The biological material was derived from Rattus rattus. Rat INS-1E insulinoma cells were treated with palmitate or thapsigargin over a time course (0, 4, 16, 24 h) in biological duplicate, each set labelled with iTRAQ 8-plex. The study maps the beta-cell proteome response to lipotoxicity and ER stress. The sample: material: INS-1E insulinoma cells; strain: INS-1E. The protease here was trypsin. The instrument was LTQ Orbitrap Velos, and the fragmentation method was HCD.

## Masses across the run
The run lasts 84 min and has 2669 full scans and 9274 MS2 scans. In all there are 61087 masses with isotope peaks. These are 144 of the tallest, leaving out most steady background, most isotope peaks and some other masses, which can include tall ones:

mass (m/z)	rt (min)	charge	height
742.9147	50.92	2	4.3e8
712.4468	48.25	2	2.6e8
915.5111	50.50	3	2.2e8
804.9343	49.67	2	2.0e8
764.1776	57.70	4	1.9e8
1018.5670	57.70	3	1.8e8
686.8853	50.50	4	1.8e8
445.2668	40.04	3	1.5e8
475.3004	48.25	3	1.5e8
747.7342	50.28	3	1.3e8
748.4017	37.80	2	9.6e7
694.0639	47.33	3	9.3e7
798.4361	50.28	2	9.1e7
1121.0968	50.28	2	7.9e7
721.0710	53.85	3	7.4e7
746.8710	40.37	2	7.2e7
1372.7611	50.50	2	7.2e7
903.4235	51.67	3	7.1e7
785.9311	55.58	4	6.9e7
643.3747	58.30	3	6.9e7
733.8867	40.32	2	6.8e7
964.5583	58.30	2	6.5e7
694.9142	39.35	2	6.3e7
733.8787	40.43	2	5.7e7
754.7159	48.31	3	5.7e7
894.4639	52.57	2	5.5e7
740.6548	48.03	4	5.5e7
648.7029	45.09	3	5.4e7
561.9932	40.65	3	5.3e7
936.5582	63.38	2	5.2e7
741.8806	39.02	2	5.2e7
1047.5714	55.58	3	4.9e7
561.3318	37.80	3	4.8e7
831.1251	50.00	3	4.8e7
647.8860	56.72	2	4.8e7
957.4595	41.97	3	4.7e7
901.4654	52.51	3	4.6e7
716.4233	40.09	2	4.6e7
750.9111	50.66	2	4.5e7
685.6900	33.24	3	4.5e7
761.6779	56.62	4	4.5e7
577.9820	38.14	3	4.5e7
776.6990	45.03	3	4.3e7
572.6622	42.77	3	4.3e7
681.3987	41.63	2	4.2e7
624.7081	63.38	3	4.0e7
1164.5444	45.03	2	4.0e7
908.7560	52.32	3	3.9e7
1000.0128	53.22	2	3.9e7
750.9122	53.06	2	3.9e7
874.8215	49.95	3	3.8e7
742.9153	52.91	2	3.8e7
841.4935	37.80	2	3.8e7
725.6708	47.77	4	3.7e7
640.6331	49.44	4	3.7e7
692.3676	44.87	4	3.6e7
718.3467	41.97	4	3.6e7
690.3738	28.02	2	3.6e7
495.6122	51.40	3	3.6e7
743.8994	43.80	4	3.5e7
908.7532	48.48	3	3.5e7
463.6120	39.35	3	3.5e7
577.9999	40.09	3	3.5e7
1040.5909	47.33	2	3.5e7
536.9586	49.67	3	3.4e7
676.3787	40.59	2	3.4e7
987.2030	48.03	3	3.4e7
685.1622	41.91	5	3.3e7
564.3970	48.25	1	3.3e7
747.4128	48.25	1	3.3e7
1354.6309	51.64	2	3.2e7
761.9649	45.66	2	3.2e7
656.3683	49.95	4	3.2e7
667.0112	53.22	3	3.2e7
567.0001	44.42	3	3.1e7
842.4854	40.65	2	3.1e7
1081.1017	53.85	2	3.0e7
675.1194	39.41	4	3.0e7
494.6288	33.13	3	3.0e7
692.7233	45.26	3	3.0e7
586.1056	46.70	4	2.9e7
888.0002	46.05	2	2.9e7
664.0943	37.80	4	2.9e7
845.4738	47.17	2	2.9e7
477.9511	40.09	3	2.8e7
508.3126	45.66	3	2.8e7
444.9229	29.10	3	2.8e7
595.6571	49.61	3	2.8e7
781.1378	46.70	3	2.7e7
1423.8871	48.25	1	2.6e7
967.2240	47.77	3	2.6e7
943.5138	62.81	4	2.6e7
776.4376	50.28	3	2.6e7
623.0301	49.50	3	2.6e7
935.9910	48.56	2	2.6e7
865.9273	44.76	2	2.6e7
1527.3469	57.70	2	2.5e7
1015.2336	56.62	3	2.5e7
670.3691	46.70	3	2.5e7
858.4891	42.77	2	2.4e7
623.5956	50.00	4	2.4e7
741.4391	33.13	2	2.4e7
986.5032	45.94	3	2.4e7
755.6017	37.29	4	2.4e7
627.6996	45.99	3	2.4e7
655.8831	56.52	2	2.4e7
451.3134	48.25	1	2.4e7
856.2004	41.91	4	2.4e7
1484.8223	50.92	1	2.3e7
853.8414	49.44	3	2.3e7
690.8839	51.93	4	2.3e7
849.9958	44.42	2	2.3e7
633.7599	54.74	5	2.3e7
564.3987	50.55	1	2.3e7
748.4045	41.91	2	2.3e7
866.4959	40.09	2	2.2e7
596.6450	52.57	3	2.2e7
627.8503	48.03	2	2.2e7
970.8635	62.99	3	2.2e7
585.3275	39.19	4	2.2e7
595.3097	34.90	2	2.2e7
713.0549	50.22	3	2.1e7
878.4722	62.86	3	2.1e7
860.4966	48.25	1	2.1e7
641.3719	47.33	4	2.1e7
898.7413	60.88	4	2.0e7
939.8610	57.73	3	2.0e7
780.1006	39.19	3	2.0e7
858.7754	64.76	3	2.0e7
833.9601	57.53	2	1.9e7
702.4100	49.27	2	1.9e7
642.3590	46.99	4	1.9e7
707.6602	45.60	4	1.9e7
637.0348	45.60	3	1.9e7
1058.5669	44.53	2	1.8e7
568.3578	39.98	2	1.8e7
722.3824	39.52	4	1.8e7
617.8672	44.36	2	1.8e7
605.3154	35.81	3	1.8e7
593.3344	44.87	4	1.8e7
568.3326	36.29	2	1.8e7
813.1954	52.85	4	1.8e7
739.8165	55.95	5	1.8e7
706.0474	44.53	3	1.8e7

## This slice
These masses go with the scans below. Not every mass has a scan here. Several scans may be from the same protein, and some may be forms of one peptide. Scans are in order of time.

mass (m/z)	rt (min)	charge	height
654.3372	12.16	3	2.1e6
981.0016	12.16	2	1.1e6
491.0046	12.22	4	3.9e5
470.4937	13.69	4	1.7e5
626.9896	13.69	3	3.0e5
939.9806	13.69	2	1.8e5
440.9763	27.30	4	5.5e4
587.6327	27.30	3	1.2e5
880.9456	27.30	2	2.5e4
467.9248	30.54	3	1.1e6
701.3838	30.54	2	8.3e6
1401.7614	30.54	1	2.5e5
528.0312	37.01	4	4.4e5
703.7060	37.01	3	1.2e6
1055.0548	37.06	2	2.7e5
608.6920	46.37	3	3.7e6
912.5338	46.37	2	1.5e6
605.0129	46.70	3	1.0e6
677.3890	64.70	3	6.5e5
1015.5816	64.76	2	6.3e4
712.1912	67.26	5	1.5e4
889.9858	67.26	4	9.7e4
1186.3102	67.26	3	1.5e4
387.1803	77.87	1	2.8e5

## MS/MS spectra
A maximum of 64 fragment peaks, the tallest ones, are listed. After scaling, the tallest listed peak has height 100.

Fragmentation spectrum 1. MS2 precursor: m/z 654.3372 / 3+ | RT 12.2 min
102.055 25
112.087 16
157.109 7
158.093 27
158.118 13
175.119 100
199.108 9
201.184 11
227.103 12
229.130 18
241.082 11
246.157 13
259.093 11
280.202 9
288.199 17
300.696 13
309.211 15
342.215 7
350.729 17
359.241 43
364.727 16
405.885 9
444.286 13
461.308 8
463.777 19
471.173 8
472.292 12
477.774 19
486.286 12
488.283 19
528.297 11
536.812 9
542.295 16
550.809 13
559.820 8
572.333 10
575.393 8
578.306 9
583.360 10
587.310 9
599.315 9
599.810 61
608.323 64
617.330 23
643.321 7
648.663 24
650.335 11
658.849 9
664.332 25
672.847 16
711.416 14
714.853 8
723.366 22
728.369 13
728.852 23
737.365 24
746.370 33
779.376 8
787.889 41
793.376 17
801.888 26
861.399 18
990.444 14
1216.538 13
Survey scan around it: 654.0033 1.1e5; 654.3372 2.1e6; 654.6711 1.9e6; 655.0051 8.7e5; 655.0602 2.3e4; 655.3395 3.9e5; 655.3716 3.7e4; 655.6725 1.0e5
Leading candidate: (itraq8)-RRQPEEDEEELAR 0.99
Fragment matches:
102.055 25 E immonium
112.087 16 R-NH3 immonium
157.109 7 y1-H2O
158.093 27 y1-NH3
158.118 13 unknown
175.119 100 y1
199.108 9 int. PE-CO
201.184 11 unknown
227.103 12 int. PE
229.130 18 y2-NH3
241.082 11 int. EE-H2O
246.157 13 y2
259.093 11 int. EE
280.202 9 unknown
288.199 17 unknown
300.696 13 b2-NH3^2+
309.211 15 b2^2+
342.215 7 y3-NH3
350.729 17 unknown
359.241 43 y3
364.727 16 b3-NH3^2+
405.885 9 unknown
444.286 13 unknown
461.308 8 b1
463.777 19 unknown
471.173 8 int. PEED
472.292 12 unknown
477.774 19 b5-NH3^2+
486.286 12 b5^2+
488.283 19 y4
528.297 11 unknown
536.812 9 unknown
542.295 16 b6-NH3^2+
550.809 13 b6^2+
559.820 8 unknown
572.333 10 unknown
575.393 8 unknown
578.306 9 unknown
583.360 10 unknown
587.310 9 unknown
599.315 9 y5-H2O
599.810 61 b7-NH3^2+
608.323 64 b7^2+
617.330 23 y5
643.321 7 unknown
648.663 24 precursor-NH3^3+
650.335 11 unknown
658.849 9 unknown
664.332 25 b8-NH3^2+
672.847 16 b8^2+
711.416 14 unknown
714.853 8 unknown
723.366 22 unknown
728.369 13 y6-H2O
728.852 23 b9-NH3^2+
737.365 24 b9^2+
746.370 33 y6
779.376 8 unknown
787.889 41 unknown
793.376 17 b10-NH3^2+
801.888 26 b10^2+
861.399 18 y7
990.444 14 y8
1216.538 13 y10

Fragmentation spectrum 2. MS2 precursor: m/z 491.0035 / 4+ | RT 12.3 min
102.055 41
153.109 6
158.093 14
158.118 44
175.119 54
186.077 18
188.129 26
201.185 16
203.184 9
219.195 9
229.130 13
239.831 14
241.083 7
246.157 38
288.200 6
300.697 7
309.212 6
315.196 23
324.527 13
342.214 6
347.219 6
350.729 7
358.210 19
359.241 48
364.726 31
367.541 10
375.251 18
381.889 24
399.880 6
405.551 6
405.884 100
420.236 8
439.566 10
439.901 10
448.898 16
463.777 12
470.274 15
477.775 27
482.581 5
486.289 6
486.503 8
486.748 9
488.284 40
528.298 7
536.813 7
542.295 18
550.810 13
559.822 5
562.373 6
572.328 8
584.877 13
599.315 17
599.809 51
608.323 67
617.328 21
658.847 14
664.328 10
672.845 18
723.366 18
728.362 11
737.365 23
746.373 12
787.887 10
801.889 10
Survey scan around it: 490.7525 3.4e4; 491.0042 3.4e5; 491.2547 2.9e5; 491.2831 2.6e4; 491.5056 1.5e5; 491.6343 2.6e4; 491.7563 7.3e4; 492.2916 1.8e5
The same neutral mass as scan 1, in a different charge state and at about the same time. Recurring here: scan 1's b9^2+, b10^2+, y1, y2, y3, y4, y5 and y6.
Leading candidate: (itraq8)-RRQPEEDEEELAR 0.99
Fragment matches:
102.055 41 E immonium
153.109 6 unknown
158.093 14 y1-NH3
158.118 44 unknown
175.119 54 y1
186.077 18 unknown
188.129 26 unknown
201.185 16 unknown
203.184 9 unknown
219.195 9 unknown
229.130 13 y2-NH3
239.831 14 unknown
241.083 7 unknown
246.157 38 y2
288.200 6 unknown
300.697 7 b2-NH3^2+
309.212 6 b2^2+
315.196 23 unknown
324.527 13 b5^3+
342.214 6 y3-NH3
347.219 6 unknown
350.729 7 unknown
358.210 19 unknown
359.241 48 y3
364.726 31 b3-NH3^2+
367.541 10 b6^3+
375.251 18 unknown
381.889 24 unknown
399.880 6 unknown
405.551 6 unknown
405.884 100 b7^3+
420.236 8 unknown
439.566 10 unknown
439.901 10 unknown
448.898 16 b8^3+
463.777 12 unknown
470.274 15 y4-H2O
477.775 27 b5-NH3^2+
482.581 5 unknown
486.289 6 b5^2+
486.503 8 precursor-H2O^4+
486.748 9 precursor-NH3^4+
488.284 40 y4
528.298 7 unknown
536.813 7 unknown
542.295 18 b6-NH3^2+
550.810 13 b6^2+
559.822 5 unknown
562.373 6 unknown
572.328 8 unknown
584.877 13 unknown
599.315 17 y5-H2O
599.809 51 b7-NH3^2+
608.323 67 b7^2+
617.328 21 y5
658.847 14 unknown
664.328 10 b8-NH3^2+
672.845 18 b8^2+
723.366 18 unknown
728.362 11 y6-H2O
737.365 23 b9^2+
746.373 12 y6
787.887 10 unknown
801.889 10 b10^2+

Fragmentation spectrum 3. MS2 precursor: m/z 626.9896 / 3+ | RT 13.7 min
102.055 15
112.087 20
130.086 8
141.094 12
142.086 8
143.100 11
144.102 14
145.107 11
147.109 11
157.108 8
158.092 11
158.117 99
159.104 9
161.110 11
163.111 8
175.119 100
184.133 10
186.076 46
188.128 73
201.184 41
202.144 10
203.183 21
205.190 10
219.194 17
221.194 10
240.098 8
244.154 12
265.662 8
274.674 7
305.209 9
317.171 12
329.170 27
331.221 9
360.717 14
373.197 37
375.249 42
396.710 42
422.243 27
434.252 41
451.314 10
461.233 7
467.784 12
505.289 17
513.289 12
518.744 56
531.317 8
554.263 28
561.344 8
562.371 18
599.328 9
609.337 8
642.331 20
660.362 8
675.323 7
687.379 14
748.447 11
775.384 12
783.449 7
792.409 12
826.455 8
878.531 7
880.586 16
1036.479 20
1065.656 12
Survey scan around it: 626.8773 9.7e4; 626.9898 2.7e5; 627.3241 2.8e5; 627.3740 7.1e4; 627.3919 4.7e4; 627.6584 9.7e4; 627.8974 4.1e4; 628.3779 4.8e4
Leading candidate: (itraq8)-SREDEDALEQARR 0.99
Fragment matches:
102.055 15 E immonium
112.087 20 R-NH3 immonium
130.086 8 unknown
141.094 12 unknown
142.086 8 unknown
143.100 11 unknown
144.102 14 unknown
145.107 11 unknown
147.109 11 unknown
157.108 8 y1-H2O
158.092 11 y1-NH3
158.117 99 unknown
159.104 9 unknown
161.110 11 unknown
163.111 8 unknown
175.119 100 y1
184.133 10 unknown
186.076 46 unknown
188.128 73 unknown
201.184 41 unknown
202.144 10 unknown
203.183 21 unknown
205.190 10 unknown
219.194 17 unknown
221.194 10 unknown
240.098 8 unknown
244.154 12 unknown
265.662 8 y4^2+
274.674 7 b2^2+
305.209 9 tag ion
317.171 12 unknown
329.170 27 unknown
331.221 9 y2
360.717 14 unknown
373.197 37 unknown
375.249 42 unknown
396.710 42 b4^2+
422.243 27 y7^2+
434.252 41 unknown
451.314 10 unknown
461.233 7 b5^2+
467.784 12 unknown
505.289 17 unknown
513.289 12 y4-NH3
518.744 56 b6^2+
531.317 8 b2-NH3
554.263 28 b7^2+
561.344 8 unknown
562.371 18 unknown
599.328 9 unknown
609.337 8 unknown
642.331 20 y5-NH3
660.362 8 b3-NH3
675.323 7 b9^2+
687.379 14 unknown
748.447 11 unknown
775.384 12 b4-NH3
783.449 7 unknown
792.409 12 b4
826.455 8 y7-NH3
878.531 7 unknown
880.586 16 unknown
1036.479 20 b6
1065.656 12 unknown

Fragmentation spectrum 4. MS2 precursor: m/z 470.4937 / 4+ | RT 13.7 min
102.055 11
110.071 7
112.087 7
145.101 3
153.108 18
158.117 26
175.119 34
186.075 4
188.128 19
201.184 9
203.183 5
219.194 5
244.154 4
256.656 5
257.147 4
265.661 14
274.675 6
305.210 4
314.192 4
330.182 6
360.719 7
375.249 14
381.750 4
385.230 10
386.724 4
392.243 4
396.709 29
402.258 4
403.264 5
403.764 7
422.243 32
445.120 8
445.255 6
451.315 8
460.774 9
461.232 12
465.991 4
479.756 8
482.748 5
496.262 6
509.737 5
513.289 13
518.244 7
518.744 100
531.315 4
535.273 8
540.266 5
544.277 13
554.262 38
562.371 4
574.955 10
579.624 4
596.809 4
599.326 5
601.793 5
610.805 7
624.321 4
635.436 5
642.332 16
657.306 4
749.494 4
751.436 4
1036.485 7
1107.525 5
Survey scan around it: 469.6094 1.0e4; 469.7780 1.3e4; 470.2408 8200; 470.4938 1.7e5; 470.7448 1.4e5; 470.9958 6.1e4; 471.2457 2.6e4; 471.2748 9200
Same neutral mass as scan 3, in a different charge state and at about the same time. Shared peaks include that scan's b4^2+, b5^2+, b6, b6^2+, b7^2+, y1, y4^2+ and y7^2+.
Leading candidate: (itraq8)-SREDEDALEQARR 0.99
Fragment matches:
102.055 11 E immonium
110.071 7 unknown
112.087 7 R-NH3 immonium
145.101 3 unknown
153.108 18 unknown
158.117 26 unknown
175.119 34 y1
186.075 4 unknown
188.128 19 unknown
201.184 9 unknown
203.183 5 unknown
219.194 5 unknown
244.154 4 unknown
256.656 5 unknown
257.147 4 y4-NH3^2+
265.661 14 y4^2+
274.675 6 b2^2+
305.210 4 tag ion
314.192 4 y2-NH3
330.182 6 y5^2+
360.719 7 unknown
375.249 14 unknown
381.750 4 unknown
385.230 10 y3-NH3
386.724 4 y6^2+
392.243 4 b1
396.709 29 b4^2+
402.258 4 y3
403.264 5 unknown
403.764 7 unknown
422.243 32 y7^2+
445.120 8 unknown
445.255 6 unknown
451.315 8 unknown
460.774 9 unknown
461.232 12 b5^2+
465.991 4 precursor-H2O^4+
479.756 8 y8^2+
482.748 5 unknown
496.262 6 unknown
509.737 5 b6-H2O^2+
513.289 13 y4-NH3
518.244 7 unknown
518.744 100 b6^2+
531.315 4 b2-NH3
535.273 8 y9-H2O^2+
540.266 5 unknown
544.277 13 y9^2+
554.262 38 b7^2+
562.371 4 unknown
574.955 10 unknown
579.624 4 unknown
596.809 4 unknown
599.326 5 unknown
601.793 5 y10^2+
610.805 7 b8^2+
624.321 4 unknown
635.436 5 unknown
642.332 16 y5-NH3
657.306 4 y11-H2O^2+
749.494 4 unknown
751.436 4 unknown
1036.485 7 b6
1107.525 5 b7

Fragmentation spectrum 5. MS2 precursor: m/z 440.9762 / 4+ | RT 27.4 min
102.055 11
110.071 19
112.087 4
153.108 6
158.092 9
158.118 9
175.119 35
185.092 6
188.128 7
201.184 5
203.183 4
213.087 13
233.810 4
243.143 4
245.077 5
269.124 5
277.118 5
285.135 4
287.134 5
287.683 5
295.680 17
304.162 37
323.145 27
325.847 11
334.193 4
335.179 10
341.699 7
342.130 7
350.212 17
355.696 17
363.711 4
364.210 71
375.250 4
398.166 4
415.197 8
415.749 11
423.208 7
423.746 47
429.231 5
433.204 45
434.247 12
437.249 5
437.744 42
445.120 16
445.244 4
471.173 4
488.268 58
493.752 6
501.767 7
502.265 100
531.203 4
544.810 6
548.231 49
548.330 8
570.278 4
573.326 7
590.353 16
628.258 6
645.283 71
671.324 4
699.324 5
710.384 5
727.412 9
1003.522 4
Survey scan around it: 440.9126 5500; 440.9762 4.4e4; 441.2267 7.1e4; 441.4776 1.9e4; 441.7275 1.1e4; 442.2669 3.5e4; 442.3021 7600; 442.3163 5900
Leading candidate: (itraq8)-ERHFEIPDEER 0.99
Fragment matches:
102.055 11 E immonium
110.071 19 H immonium
112.087 4 R-NH3 immonium
153.108 6 unknown
158.092 9 y1-NH3
158.118 9 unknown
175.119 35 y1
185.092 6 int. PD-CO
188.128 7 unknown
201.184 5 unknown
203.183 4 unknown
213.087 13 int. PD
233.810 4 unknown
243.143 4 b3^3+
245.077 5 int. DE
269.124 5 unknown
277.118 5 int. FE
285.135 4 int. HF
287.134 5 y2-NH3
287.683 5 unknown
295.680 17 b2^2+
304.162 37 y2
323.145 27 y5^2+
325.847 11 unknown
334.193 4 unknown
335.179 10 b5^3+
341.699 7 unknown
342.130 7 int. PDE
350.212 17 unknown
355.696 17 b3-NH3^2+
363.711 4 unknown
364.210 71 b3^2+
375.250 4 unknown
398.166 4 unknown
415.197 8 y3-H2O
415.749 11 unknown
423.208 7 unknown
423.746 47 unknown
429.231 5 b4-NH3^2+
433.204 45 y3
434.247 12 unknown
437.249 5 unknown
437.744 42 b4^2+
445.120 16 unknown
445.244 4 unknown
471.173 4 int. PDEE
488.268 58 unknown
493.752 6 b5-NH3^2+
501.767 7 unknown
502.265 100 b5^2+
531.203 4 y4-NH3
544.810 6 unknown
548.231 49 y4
548.330 8 unknown
570.278 4 int. RHFE
573.326 7 b2-NH3
590.353 16 b2
628.258 6 y5-NH3
645.283 71 y5
671.324 4 unknown
699.324 5 unknown
710.384 5 b3-NH3
727.412 9 b3
1003.522 4 b5

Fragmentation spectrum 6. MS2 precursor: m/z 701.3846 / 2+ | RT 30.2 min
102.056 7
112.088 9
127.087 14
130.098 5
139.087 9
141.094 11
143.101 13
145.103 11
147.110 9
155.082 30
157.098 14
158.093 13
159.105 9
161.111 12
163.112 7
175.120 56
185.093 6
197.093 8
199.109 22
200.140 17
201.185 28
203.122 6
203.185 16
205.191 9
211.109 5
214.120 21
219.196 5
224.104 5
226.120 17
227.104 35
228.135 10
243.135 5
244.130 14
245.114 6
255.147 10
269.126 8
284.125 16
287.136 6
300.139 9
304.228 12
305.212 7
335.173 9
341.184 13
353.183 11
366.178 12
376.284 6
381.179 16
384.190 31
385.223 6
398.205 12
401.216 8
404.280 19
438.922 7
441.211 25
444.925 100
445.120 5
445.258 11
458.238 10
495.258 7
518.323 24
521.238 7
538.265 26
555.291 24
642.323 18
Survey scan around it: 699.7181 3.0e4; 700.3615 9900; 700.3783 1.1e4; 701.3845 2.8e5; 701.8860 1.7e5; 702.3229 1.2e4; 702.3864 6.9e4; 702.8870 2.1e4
Leading candidate: (itraq8)-VNLESPGPER 0.99
Fragment matches:
102.056 7 E immonium
112.088 9 R-NH3 immonium
127.087 14 unknown
130.098 5 unknown
139.087 9 unknown
141.094 11 unknown
143.101 13 unknown
145.103 11 unknown
147.110 9 unknown
155.082 30 unknown
157.098 14 unknown
158.093 13 y1-NH3
159.105 9 unknown
161.111 12 unknown
163.112 7 unknown
175.120 56 y1
185.093 6 unknown
197.093 8 unknown
199.109 22 unknown
200.140 17 unknown
201.185 28 unknown
203.122 6 unknown
203.185 16 unknown
205.191 9 unknown
211.109 5 unknown
214.120 21 unknown
219.196 5 unknown
224.104 5 unknown
226.120 17 unknown
227.104 35 unknown
228.135 10 unknown
243.135 5 unknown
244.130 14 unknown
245.114 6 unknown
255.147 10 unknown
269.126 8 unknown
284.125 16 int. GPE
287.136 6 y2-NH3
300.139 9 unknown
304.228 12 unknown
305.212 7 tag ion
335.173 9 unknown
341.184 13 unknown
353.183 11 unknown
366.178 12 unknown
376.284 6 a1
381.179 16 int. PGPE
384.190 31 y3-NH3
385.223 6 unknown
398.205 12 unknown
401.216 8 y3
404.280 19 b1
438.922 7 unknown
441.211 25 y4-NH3
444.925 100 unknown
445.120 5 unknown
445.258 11 unknown
458.238 10 y4
495.258 7 unknown
518.323 24 b2
521.238 7 unknown
538.265 26 y5-NH3
555.291 24 y5
642.323 18 y6

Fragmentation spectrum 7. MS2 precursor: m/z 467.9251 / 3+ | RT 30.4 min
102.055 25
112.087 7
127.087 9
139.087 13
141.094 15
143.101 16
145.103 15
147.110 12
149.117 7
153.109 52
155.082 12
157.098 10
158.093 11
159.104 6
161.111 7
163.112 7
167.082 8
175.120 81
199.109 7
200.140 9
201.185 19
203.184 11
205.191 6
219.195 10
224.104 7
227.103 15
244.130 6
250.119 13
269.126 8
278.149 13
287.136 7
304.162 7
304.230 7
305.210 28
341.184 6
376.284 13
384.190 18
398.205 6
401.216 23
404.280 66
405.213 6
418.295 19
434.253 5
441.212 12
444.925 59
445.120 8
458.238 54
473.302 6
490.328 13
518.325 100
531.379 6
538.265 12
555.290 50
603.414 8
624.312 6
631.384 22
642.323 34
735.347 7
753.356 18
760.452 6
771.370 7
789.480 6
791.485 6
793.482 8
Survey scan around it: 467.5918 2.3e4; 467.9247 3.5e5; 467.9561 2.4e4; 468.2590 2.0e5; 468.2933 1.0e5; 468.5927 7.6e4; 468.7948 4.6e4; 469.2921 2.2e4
The same neutral mass as scan 6, at another charge and at about the same time. The peaks in common include that scan's b1, b2, y1, y3, y4, y5 and y6.
Leading candidate: (itraq8)-VNLESPGPER 0.99
Fragment matches:
102.055 25 E immonium
112.087 7 R-NH3 immonium
127.087 9 int. PG-CO
139.087 13 unknown
141.094 15 unknown
143.101 16 unknown
145.103 15 unknown
147.110 12 unknown
149.117 7 unknown
153.109 52 unknown
155.082 12 int. PG
157.098 10 unknown
158.093 11 y1-NH3
159.104 6 unknown
161.111 7 unknown
163.112 7 unknown
167.082 8 unknown
175.120 81 y1
199.109 7 int. PE-CO
200.140 9 unknown
201.185 19 unknown
203.184 11 unknown
205.191 6 unknown
219.195 10 unknown
224.104 7 unknown
227.103 15 int. PE
244.130 6 unknown
250.119 13 unknown
269.126 8 unknown
278.149 13 y5^2+
287.136 7 y2-NH3
304.162 7 y2
304.230 7 unknown
305.210 28 tag ion
341.184 6 unknown
376.284 13 a1
384.190 18 y3-NH3
398.205 6 unknown
401.216 23 y3
404.280 66 b1
405.213 6 unknown
418.295 19 unknown
434.253 5 unknown
441.212 12 y4-NH3
444.925 59 unknown
445.120 8 unknown
458.238 54 y4
473.302 6 unknown
490.328 13 a2
518.325 100 b2
531.379 6 unknown
538.265 12 y5-NH3
555.290 50 y5
603.414 8 a3
624.312 6 y6-H2O
631.384 22 unknown
642.323 34 y6
735.347 7 unknown
753.356 18 y7-H2O
760.452 6 b4
771.370 7 y7
789.480 6 unknown
791.485 6 unknown
793.482 8 unknown

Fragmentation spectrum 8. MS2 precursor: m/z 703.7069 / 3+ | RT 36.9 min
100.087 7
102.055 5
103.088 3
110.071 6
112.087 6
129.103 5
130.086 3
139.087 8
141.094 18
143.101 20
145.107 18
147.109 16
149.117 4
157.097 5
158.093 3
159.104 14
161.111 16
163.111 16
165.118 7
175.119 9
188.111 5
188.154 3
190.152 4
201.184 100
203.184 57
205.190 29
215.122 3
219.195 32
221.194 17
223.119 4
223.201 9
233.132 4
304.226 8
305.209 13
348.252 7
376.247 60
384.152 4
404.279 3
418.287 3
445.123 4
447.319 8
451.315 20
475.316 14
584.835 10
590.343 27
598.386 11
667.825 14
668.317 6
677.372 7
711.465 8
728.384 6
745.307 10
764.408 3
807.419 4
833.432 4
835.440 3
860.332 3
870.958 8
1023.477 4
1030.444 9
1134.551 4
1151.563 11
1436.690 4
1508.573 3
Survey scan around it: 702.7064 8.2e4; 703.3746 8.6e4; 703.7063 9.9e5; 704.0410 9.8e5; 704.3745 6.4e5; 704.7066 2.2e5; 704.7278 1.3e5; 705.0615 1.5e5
Leading candidate: (itraq8)-AVDSSSM(ox)REDLFK(itraq8) 0.99
Fragment matches:
100.087 7 unknown
102.055 5 E immonium
103.088 3 unknown
110.071 6 unknown
112.087 6 R-NH3 immonium
129.103 5 unknown
130.086 3 unknown
139.087 8 unknown
141.094 18 unknown
143.101 20 unknown
145.107 18 unknown
147.109 16 unknown
149.117 4 unknown
157.097 5 unknown
158.093 3 unknown
159.104 14 unknown
161.111 16 unknown
163.111 16 unknown
165.118 7 unknown
175.119 9 unknown
188.111 5 unknown
188.154 3 unknown
190.152 4 unknown
201.184 100 unknown
203.184 57 unknown
205.190 29 unknown
215.122 3 unknown
219.195 32 unknown
221.194 17 unknown
223.119 4 unknown
223.201 9 unknown
233.132 4 unknown
304.226 8 unknown
305.209 13 tag ion
348.252 7 a1
376.247 60 b1
384.152 4 unknown
404.279 3 unknown
418.287 3 unknown
445.123 4 unknown
447.319 8 a2
451.315 20 y1
475.316 14 b2
584.835 10 unknown
590.343 27 b3
598.386 11 y2
667.825 14 unknown
668.317 6 unknown
677.372 7 b4
711.465 8 y3
728.384 6 unknown
745.307 10 unknown
764.408 3 b5
807.419 4 unknown
833.432 4 b6-H2O
835.440 3 unknown
860.332 3 unknown
870.958 8 unknown
1023.477 4 unknown
1030.444 9 unknown
1134.551 4 unknown
1151.563 11 unknown
1436.690 4 unknown
1508.573 3 unknown

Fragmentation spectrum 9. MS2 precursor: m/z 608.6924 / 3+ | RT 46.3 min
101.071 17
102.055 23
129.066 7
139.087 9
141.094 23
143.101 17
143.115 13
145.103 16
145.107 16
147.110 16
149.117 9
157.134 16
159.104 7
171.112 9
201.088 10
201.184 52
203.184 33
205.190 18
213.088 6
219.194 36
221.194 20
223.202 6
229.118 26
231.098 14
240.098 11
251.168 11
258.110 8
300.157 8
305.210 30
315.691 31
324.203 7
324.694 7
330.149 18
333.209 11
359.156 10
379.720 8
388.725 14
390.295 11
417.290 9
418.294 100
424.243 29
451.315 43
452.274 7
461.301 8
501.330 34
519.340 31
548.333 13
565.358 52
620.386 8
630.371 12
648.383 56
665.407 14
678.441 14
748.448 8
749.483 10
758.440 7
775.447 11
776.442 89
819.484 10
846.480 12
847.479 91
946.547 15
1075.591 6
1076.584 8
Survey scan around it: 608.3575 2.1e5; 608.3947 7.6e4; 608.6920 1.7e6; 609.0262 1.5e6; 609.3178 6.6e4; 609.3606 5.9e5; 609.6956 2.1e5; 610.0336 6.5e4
Leading candidate: (itraq8)-LTEQAVEAINK(itraq8) 0.99
Fragment matches:
101.071 17 Q immonium
102.055 23 E immonium
129.066 7 unknown
139.087 9 unknown
141.094 23 unknown
143.101 17 unknown
143.115 13 int. AV-CO
145.103 16 unknown
145.107 16 unknown
147.110 16 unknown
149.117 9 unknown
157.134 16 unknown
159.104 7 unknown
171.112 9 int. AV
201.088 10 int. EA
201.184 52 unknown
203.184 33 unknown
205.190 18 unknown
213.088 6 int. TE-H2O
219.194 36 unknown
221.194 20 unknown
223.202 6 unknown
229.118 26 int. VE
231.098 14 int. TE
240.098 11 int. EQ-H2O
251.168 11 unknown
258.110 8 int. EQ
300.157 8 int. AVE
305.210 30 tag ion
315.691 31 unknown
324.203 7 unknown
324.694 7 unknown
330.149 18 unknown
333.209 11 unknown
359.156 10 int. TEQ
379.720 8 unknown
388.725 14 unknown
390.295 11 unknown
417.290 9 unknown
418.294 100 b1
424.243 29 unknown
451.315 43 y1
452.274 7 unknown
461.301 8 unknown
501.330 34 b2-H2O
519.340 31 b2
548.333 13 y2-NH3
565.358 52 y2
620.386 8 a3
630.371 12 b3-H2O
648.383 56 b3
665.407 14 unknown
678.441 14 y3
748.448 8 a4
749.483 10 y4
758.440 7 unknown
775.447 11 unknown
776.442 89 b4
819.484 10 a5
846.480 12 unknown
847.479 91 b5
946.547 15 b6
1075.591 6 b7
1076.584 8 b7 iso1

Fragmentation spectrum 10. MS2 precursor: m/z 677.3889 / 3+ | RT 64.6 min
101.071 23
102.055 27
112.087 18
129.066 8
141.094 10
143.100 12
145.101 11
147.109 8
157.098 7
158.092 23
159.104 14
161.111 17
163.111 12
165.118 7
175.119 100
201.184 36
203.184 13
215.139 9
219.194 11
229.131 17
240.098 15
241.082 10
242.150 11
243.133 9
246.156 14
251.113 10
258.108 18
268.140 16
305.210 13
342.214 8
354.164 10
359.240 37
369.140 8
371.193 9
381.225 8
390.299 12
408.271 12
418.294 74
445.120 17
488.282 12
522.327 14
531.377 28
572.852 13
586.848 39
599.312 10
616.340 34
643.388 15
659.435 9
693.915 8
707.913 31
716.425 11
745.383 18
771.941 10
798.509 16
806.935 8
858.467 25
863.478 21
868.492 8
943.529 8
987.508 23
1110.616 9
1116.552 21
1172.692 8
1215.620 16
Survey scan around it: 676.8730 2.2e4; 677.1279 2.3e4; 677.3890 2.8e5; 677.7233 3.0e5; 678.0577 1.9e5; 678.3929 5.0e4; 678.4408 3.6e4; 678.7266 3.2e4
Leading candidate: (itraq8)-LLQRVEELEQELAR 0.99
Fragment matches:
101.071 23 Q immonium
102.055 27 E immonium
112.087 18 R-NH3 immonium
129.066 8 unknown
141.094 10 unknown
143.100 12 unknown
145.101 11 unknown
147.109 8 unknown
157.098 7 unknown
158.092 23 y1-NH3
159.104 14 unknown
161.111 17 unknown
163.111 12 unknown
165.118 7 unknown
175.119 100 y1
201.184 36 unknown
203.184 13 unknown
215.139 9 int. EL-CO
219.194 11 unknown
229.131 17 y2-NH3
240.098 15 int. EQ-H2O
241.082 10 unknown
242.150 11 int. LQ
243.133 9 int. EL
246.156 14 y2
251.113 10 unknown
258.108 18 int. EQ
268.140 16 unknown
305.210 13 tag ion
342.214 8 y3-NH3
354.164 10 unknown
359.240 37 y3
369.140 8 unknown
371.193 9 int. LEQ
381.225 8 unknown
390.299 12 a1
408.271 12 b4^2+
418.294 74 b1
445.120 17 unknown
488.282 12 y4
522.327 14 b6^2+
531.377 28 b2
572.852 13 unknown
586.848 39 b7^2+
599.312 10 y5-NH3
616.340 34 y5
643.388 15 b8^2+
659.435 9 b3
693.915 8 unknown
707.913 31 b9^2+
716.425 11 unknown
745.383 18 y6
771.941 10 b10^2+
798.509 16 b4-NH3
806.935 8 y13^2+
858.467 25 y7
863.478 21 unknown
868.492 8 unknown
943.529 8 unknown
987.508 23 y8
1110.616 9 unknown
1116.552 21 y9
1172.692 8 b7
1215.620 16 y10

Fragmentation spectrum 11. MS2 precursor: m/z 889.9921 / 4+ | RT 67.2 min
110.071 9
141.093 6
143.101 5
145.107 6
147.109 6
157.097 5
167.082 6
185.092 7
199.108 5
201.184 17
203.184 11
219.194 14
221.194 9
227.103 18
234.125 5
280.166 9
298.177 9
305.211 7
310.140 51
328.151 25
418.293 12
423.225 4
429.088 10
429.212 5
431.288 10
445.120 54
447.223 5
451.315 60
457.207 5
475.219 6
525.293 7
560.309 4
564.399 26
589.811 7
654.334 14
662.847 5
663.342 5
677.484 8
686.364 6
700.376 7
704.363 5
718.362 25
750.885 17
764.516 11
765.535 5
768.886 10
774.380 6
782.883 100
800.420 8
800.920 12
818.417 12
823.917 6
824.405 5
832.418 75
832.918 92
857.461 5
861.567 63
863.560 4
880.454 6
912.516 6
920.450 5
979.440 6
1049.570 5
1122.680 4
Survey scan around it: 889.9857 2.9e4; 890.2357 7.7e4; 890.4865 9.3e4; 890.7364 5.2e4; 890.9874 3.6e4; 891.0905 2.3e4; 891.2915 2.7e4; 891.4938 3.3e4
Leading candidate: (itraq8)-IM(ox)LSFHEEQEVLPETFLANFPSLIK(itraq8) 0.90
Fragment matches:
110.071 9 H immonium
141.093 6 unknown
143.101 5 unknown
145.107 6 unknown
147.109 6 unknown
157.097 5 int. PS-CO
167.082 6 int. PS-H2O
185.092 7 int. PS
199.108 5 int. PE-CO
201.184 17 unknown
203.184 11 unknown
219.194 14 unknown
221.194 9 unknown
227.103 18 int. PE
234.125 5 unknown
280.166 9 int. PSL-H2O
298.177 9 int. PSL
305.211 7 tag ion
310.140 51 int. PET-H2O
328.151 25 int. PET
418.293 12 b1
423.225 4 unknown
429.088 10 unknown
429.212 5 unknown
431.288 10 y5^2+
445.120 54 unknown
447.223 5 unknown
451.315 60 y1
457.207 5 unknown
475.219 6 int. PETF
525.293 7 b6^2+
560.309 4 unknown
564.399 26 y2
589.811 7 b7^2+
654.334 14 b8^2+
662.847 5 unknown
663.342 5 unknown
677.484 8 y3
686.364 6 unknown
700.376 7 unknown
704.363 5 unknown
718.362 25 b9^2+
750.885 17 unknown
764.516 11 y4
765.535 5 unknown
768.886 10 unknown
774.380 6 unknown
782.883 100 b10^2+
800.420 8 unknown
800.920 12 unknown
818.417 12 unknown
823.917 6 unknown
824.405 5 unknown
832.418 75 b11^2+
832.918 92 b11^2+ iso1
857.461 5 unknown
861.567 63 y5
863.560 4 unknown
880.454 6 b12-NH3^2+
912.516 6 b5
920.450 5 unknown
979.440 6 unknown
1049.570 5 b6
1122.680 4 y7

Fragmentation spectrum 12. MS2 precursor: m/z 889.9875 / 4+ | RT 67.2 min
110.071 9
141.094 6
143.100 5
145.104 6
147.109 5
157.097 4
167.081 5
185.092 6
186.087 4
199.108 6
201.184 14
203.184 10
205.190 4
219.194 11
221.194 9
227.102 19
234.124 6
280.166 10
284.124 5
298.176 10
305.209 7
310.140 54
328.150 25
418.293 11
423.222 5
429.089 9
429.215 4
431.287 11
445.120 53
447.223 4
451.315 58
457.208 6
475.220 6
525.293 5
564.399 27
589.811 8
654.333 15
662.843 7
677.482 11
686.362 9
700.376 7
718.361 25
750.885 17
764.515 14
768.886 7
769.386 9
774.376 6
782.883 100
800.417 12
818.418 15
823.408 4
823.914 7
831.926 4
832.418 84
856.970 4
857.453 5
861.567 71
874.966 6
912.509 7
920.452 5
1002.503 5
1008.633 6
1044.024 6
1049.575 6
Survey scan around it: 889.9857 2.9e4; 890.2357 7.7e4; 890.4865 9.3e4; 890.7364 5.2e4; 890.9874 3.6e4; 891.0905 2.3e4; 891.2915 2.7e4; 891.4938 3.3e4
The same precursor as scan 11 and at about the same time. Shared peaks include that scan's b10^2+, b11^2+, y1, y2, y3, y4, y5 and y5^2+.
Leading candidate: (itraq8)-IM(ox)LSFHEEQEVLPETFLANFPSLIK(itraq8) 0.99
Fragment matches:
110.071 9 H immonium
141.094 6 unknown
143.100 5 unknown
145.104 6 unknown
147.109 5 unknown
157.097 4 int. PS-CO
167.081 5 int. PS-H2O
185.092 6 int. PS
186.087 4 int. AN
199.108 6 int. PE-CO
201.184 14 unknown
203.184 10 unknown
205.190 4 unknown
219.194 11 unknown
221.194 9 unknown
227.102 19 int. PE
234.124 6 unknown
280.166 10 int. PSL-H2O
284.124 5 unknown
298.176 10 int. PSL
305.209 7 tag ion
310.140 54 int. PET-H2O
328.150 25 int. PET
418.293 11 b1
423.222 5 unknown
429.089 9 unknown
429.215 4 unknown
431.287 11 y5^2+
445.120 53 unknown
447.223 4 unknown
451.315 58 y1
457.208 6 unknown
475.220 6 int. PETF
525.293 5 b6^2+
564.399 27 y2
589.811 8 b7^2+
654.333 15 b8^2+
662.843 7 unknown
677.482 11 y3
686.362 9 unknown
700.376 7 unknown
718.361 25 b9^2+
750.885 17 unknown
764.515 14 y4
768.886 7 unknown
769.386 9 unknown
774.376 6 b10-NH3^2+
782.883 100 b10^2+
800.417 12 unknown
818.418 15 unknown
823.408 4 b11-H2O^2+
823.914 7 b11-NH3^2+
831.926 4 unknown
832.418 84 b11^2+
856.970 4 unknown
857.453 5 unknown
861.567 71 y5
874.966 6 unknown
912.509 7 b5
920.452 5 unknown
1002.503 5 unknown
1008.633 6 y6
1044.024 6 b15-NH3^2+
1049.575 6 b6

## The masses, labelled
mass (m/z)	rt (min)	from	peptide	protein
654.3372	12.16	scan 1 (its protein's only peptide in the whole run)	(itraq8)-RRQPEEDEEELAR	Ap3d1 (rests on one peptide)
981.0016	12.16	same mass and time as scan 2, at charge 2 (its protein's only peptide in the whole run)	(itraq8)-RRQPEEDEEELAR	Ap3d1 (rests on one peptide)
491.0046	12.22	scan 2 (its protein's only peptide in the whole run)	(itraq8)-RRQPEEDEEELAR	Ap3d1 (rests on one peptide)
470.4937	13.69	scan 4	(itraq8)-SREDEDALEQARR	Brd4
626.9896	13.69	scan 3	(itraq8)-SREDEDALEQARR	Brd4
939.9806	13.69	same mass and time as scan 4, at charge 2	(itraq8)-SREDEDALEQARR	Brd4
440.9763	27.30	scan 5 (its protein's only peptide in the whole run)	(itraq8)-ERHFEIPDEER	Ocrl (rests on one peptide)
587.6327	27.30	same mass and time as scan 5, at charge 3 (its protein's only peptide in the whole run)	(itraq8)-ERHFEIPDEER	Ocrl (rests on one peptide)
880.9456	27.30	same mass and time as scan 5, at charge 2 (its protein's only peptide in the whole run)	(itraq8)-ERHFEIPDEER	Ocrl (rests on one peptide)
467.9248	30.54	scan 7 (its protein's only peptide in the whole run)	(itraq8)-VNLESPGPER	Vgf (rests on one peptide)
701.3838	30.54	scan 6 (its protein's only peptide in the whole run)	(itraq8)-VNLESPGPER	Vgf (rests on one peptide)
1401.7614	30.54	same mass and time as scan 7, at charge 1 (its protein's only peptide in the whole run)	(itraq8)-VNLESPGPER	Vgf (rests on one peptide)
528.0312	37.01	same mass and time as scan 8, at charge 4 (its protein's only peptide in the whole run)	(itraq8)-AVDSSSM(ox)REDLFK(itraq8)	Tcerg1 (rests on one peptide)
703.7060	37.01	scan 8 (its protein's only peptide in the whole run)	(itraq8)-AVDSSSM(ox)REDLFK(itraq8)	Tcerg1 (rests on one peptide)
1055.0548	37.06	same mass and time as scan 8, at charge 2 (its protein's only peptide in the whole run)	(itraq8)-AVDSSSM(ox)REDLFK(itraq8)	Tcerg1 (rests on one peptide)
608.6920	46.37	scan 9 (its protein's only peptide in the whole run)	(itraq8)-LTEQAVEAINK(itraq8)	Cpped1 (rests on one peptide)
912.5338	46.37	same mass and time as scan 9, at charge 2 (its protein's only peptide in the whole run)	(itraq8)-LTEQAVEAINK(itraq8)	Cpped1 (rests on one peptide)
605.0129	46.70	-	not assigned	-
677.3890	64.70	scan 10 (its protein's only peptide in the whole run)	(itraq8)-LLQRVEELEQELAR	Uba5 (rests on one peptide)
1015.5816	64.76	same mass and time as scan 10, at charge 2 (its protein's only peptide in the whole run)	(itraq8)-LLQRVEELEQELAR	Uba5 (rests on one peptide)
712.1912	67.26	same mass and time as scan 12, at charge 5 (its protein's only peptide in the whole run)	(itraq8)-IM(ox)LSFHEEQEVLPETFLANFPSLIK(itraq8)	Oga (rests on one peptide)
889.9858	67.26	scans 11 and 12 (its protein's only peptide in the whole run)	(itraq8)-IM(ox)LSFHEEQEVLPETFLANFPSLIK(itraq8)	Oga (rests on one peptide)
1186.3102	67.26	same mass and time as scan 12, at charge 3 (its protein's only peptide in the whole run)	(itraq8)-IM(ox)LSFHEEQEVLPETFLANFPSLIK(itraq8)	Oga (rests on one peptide)
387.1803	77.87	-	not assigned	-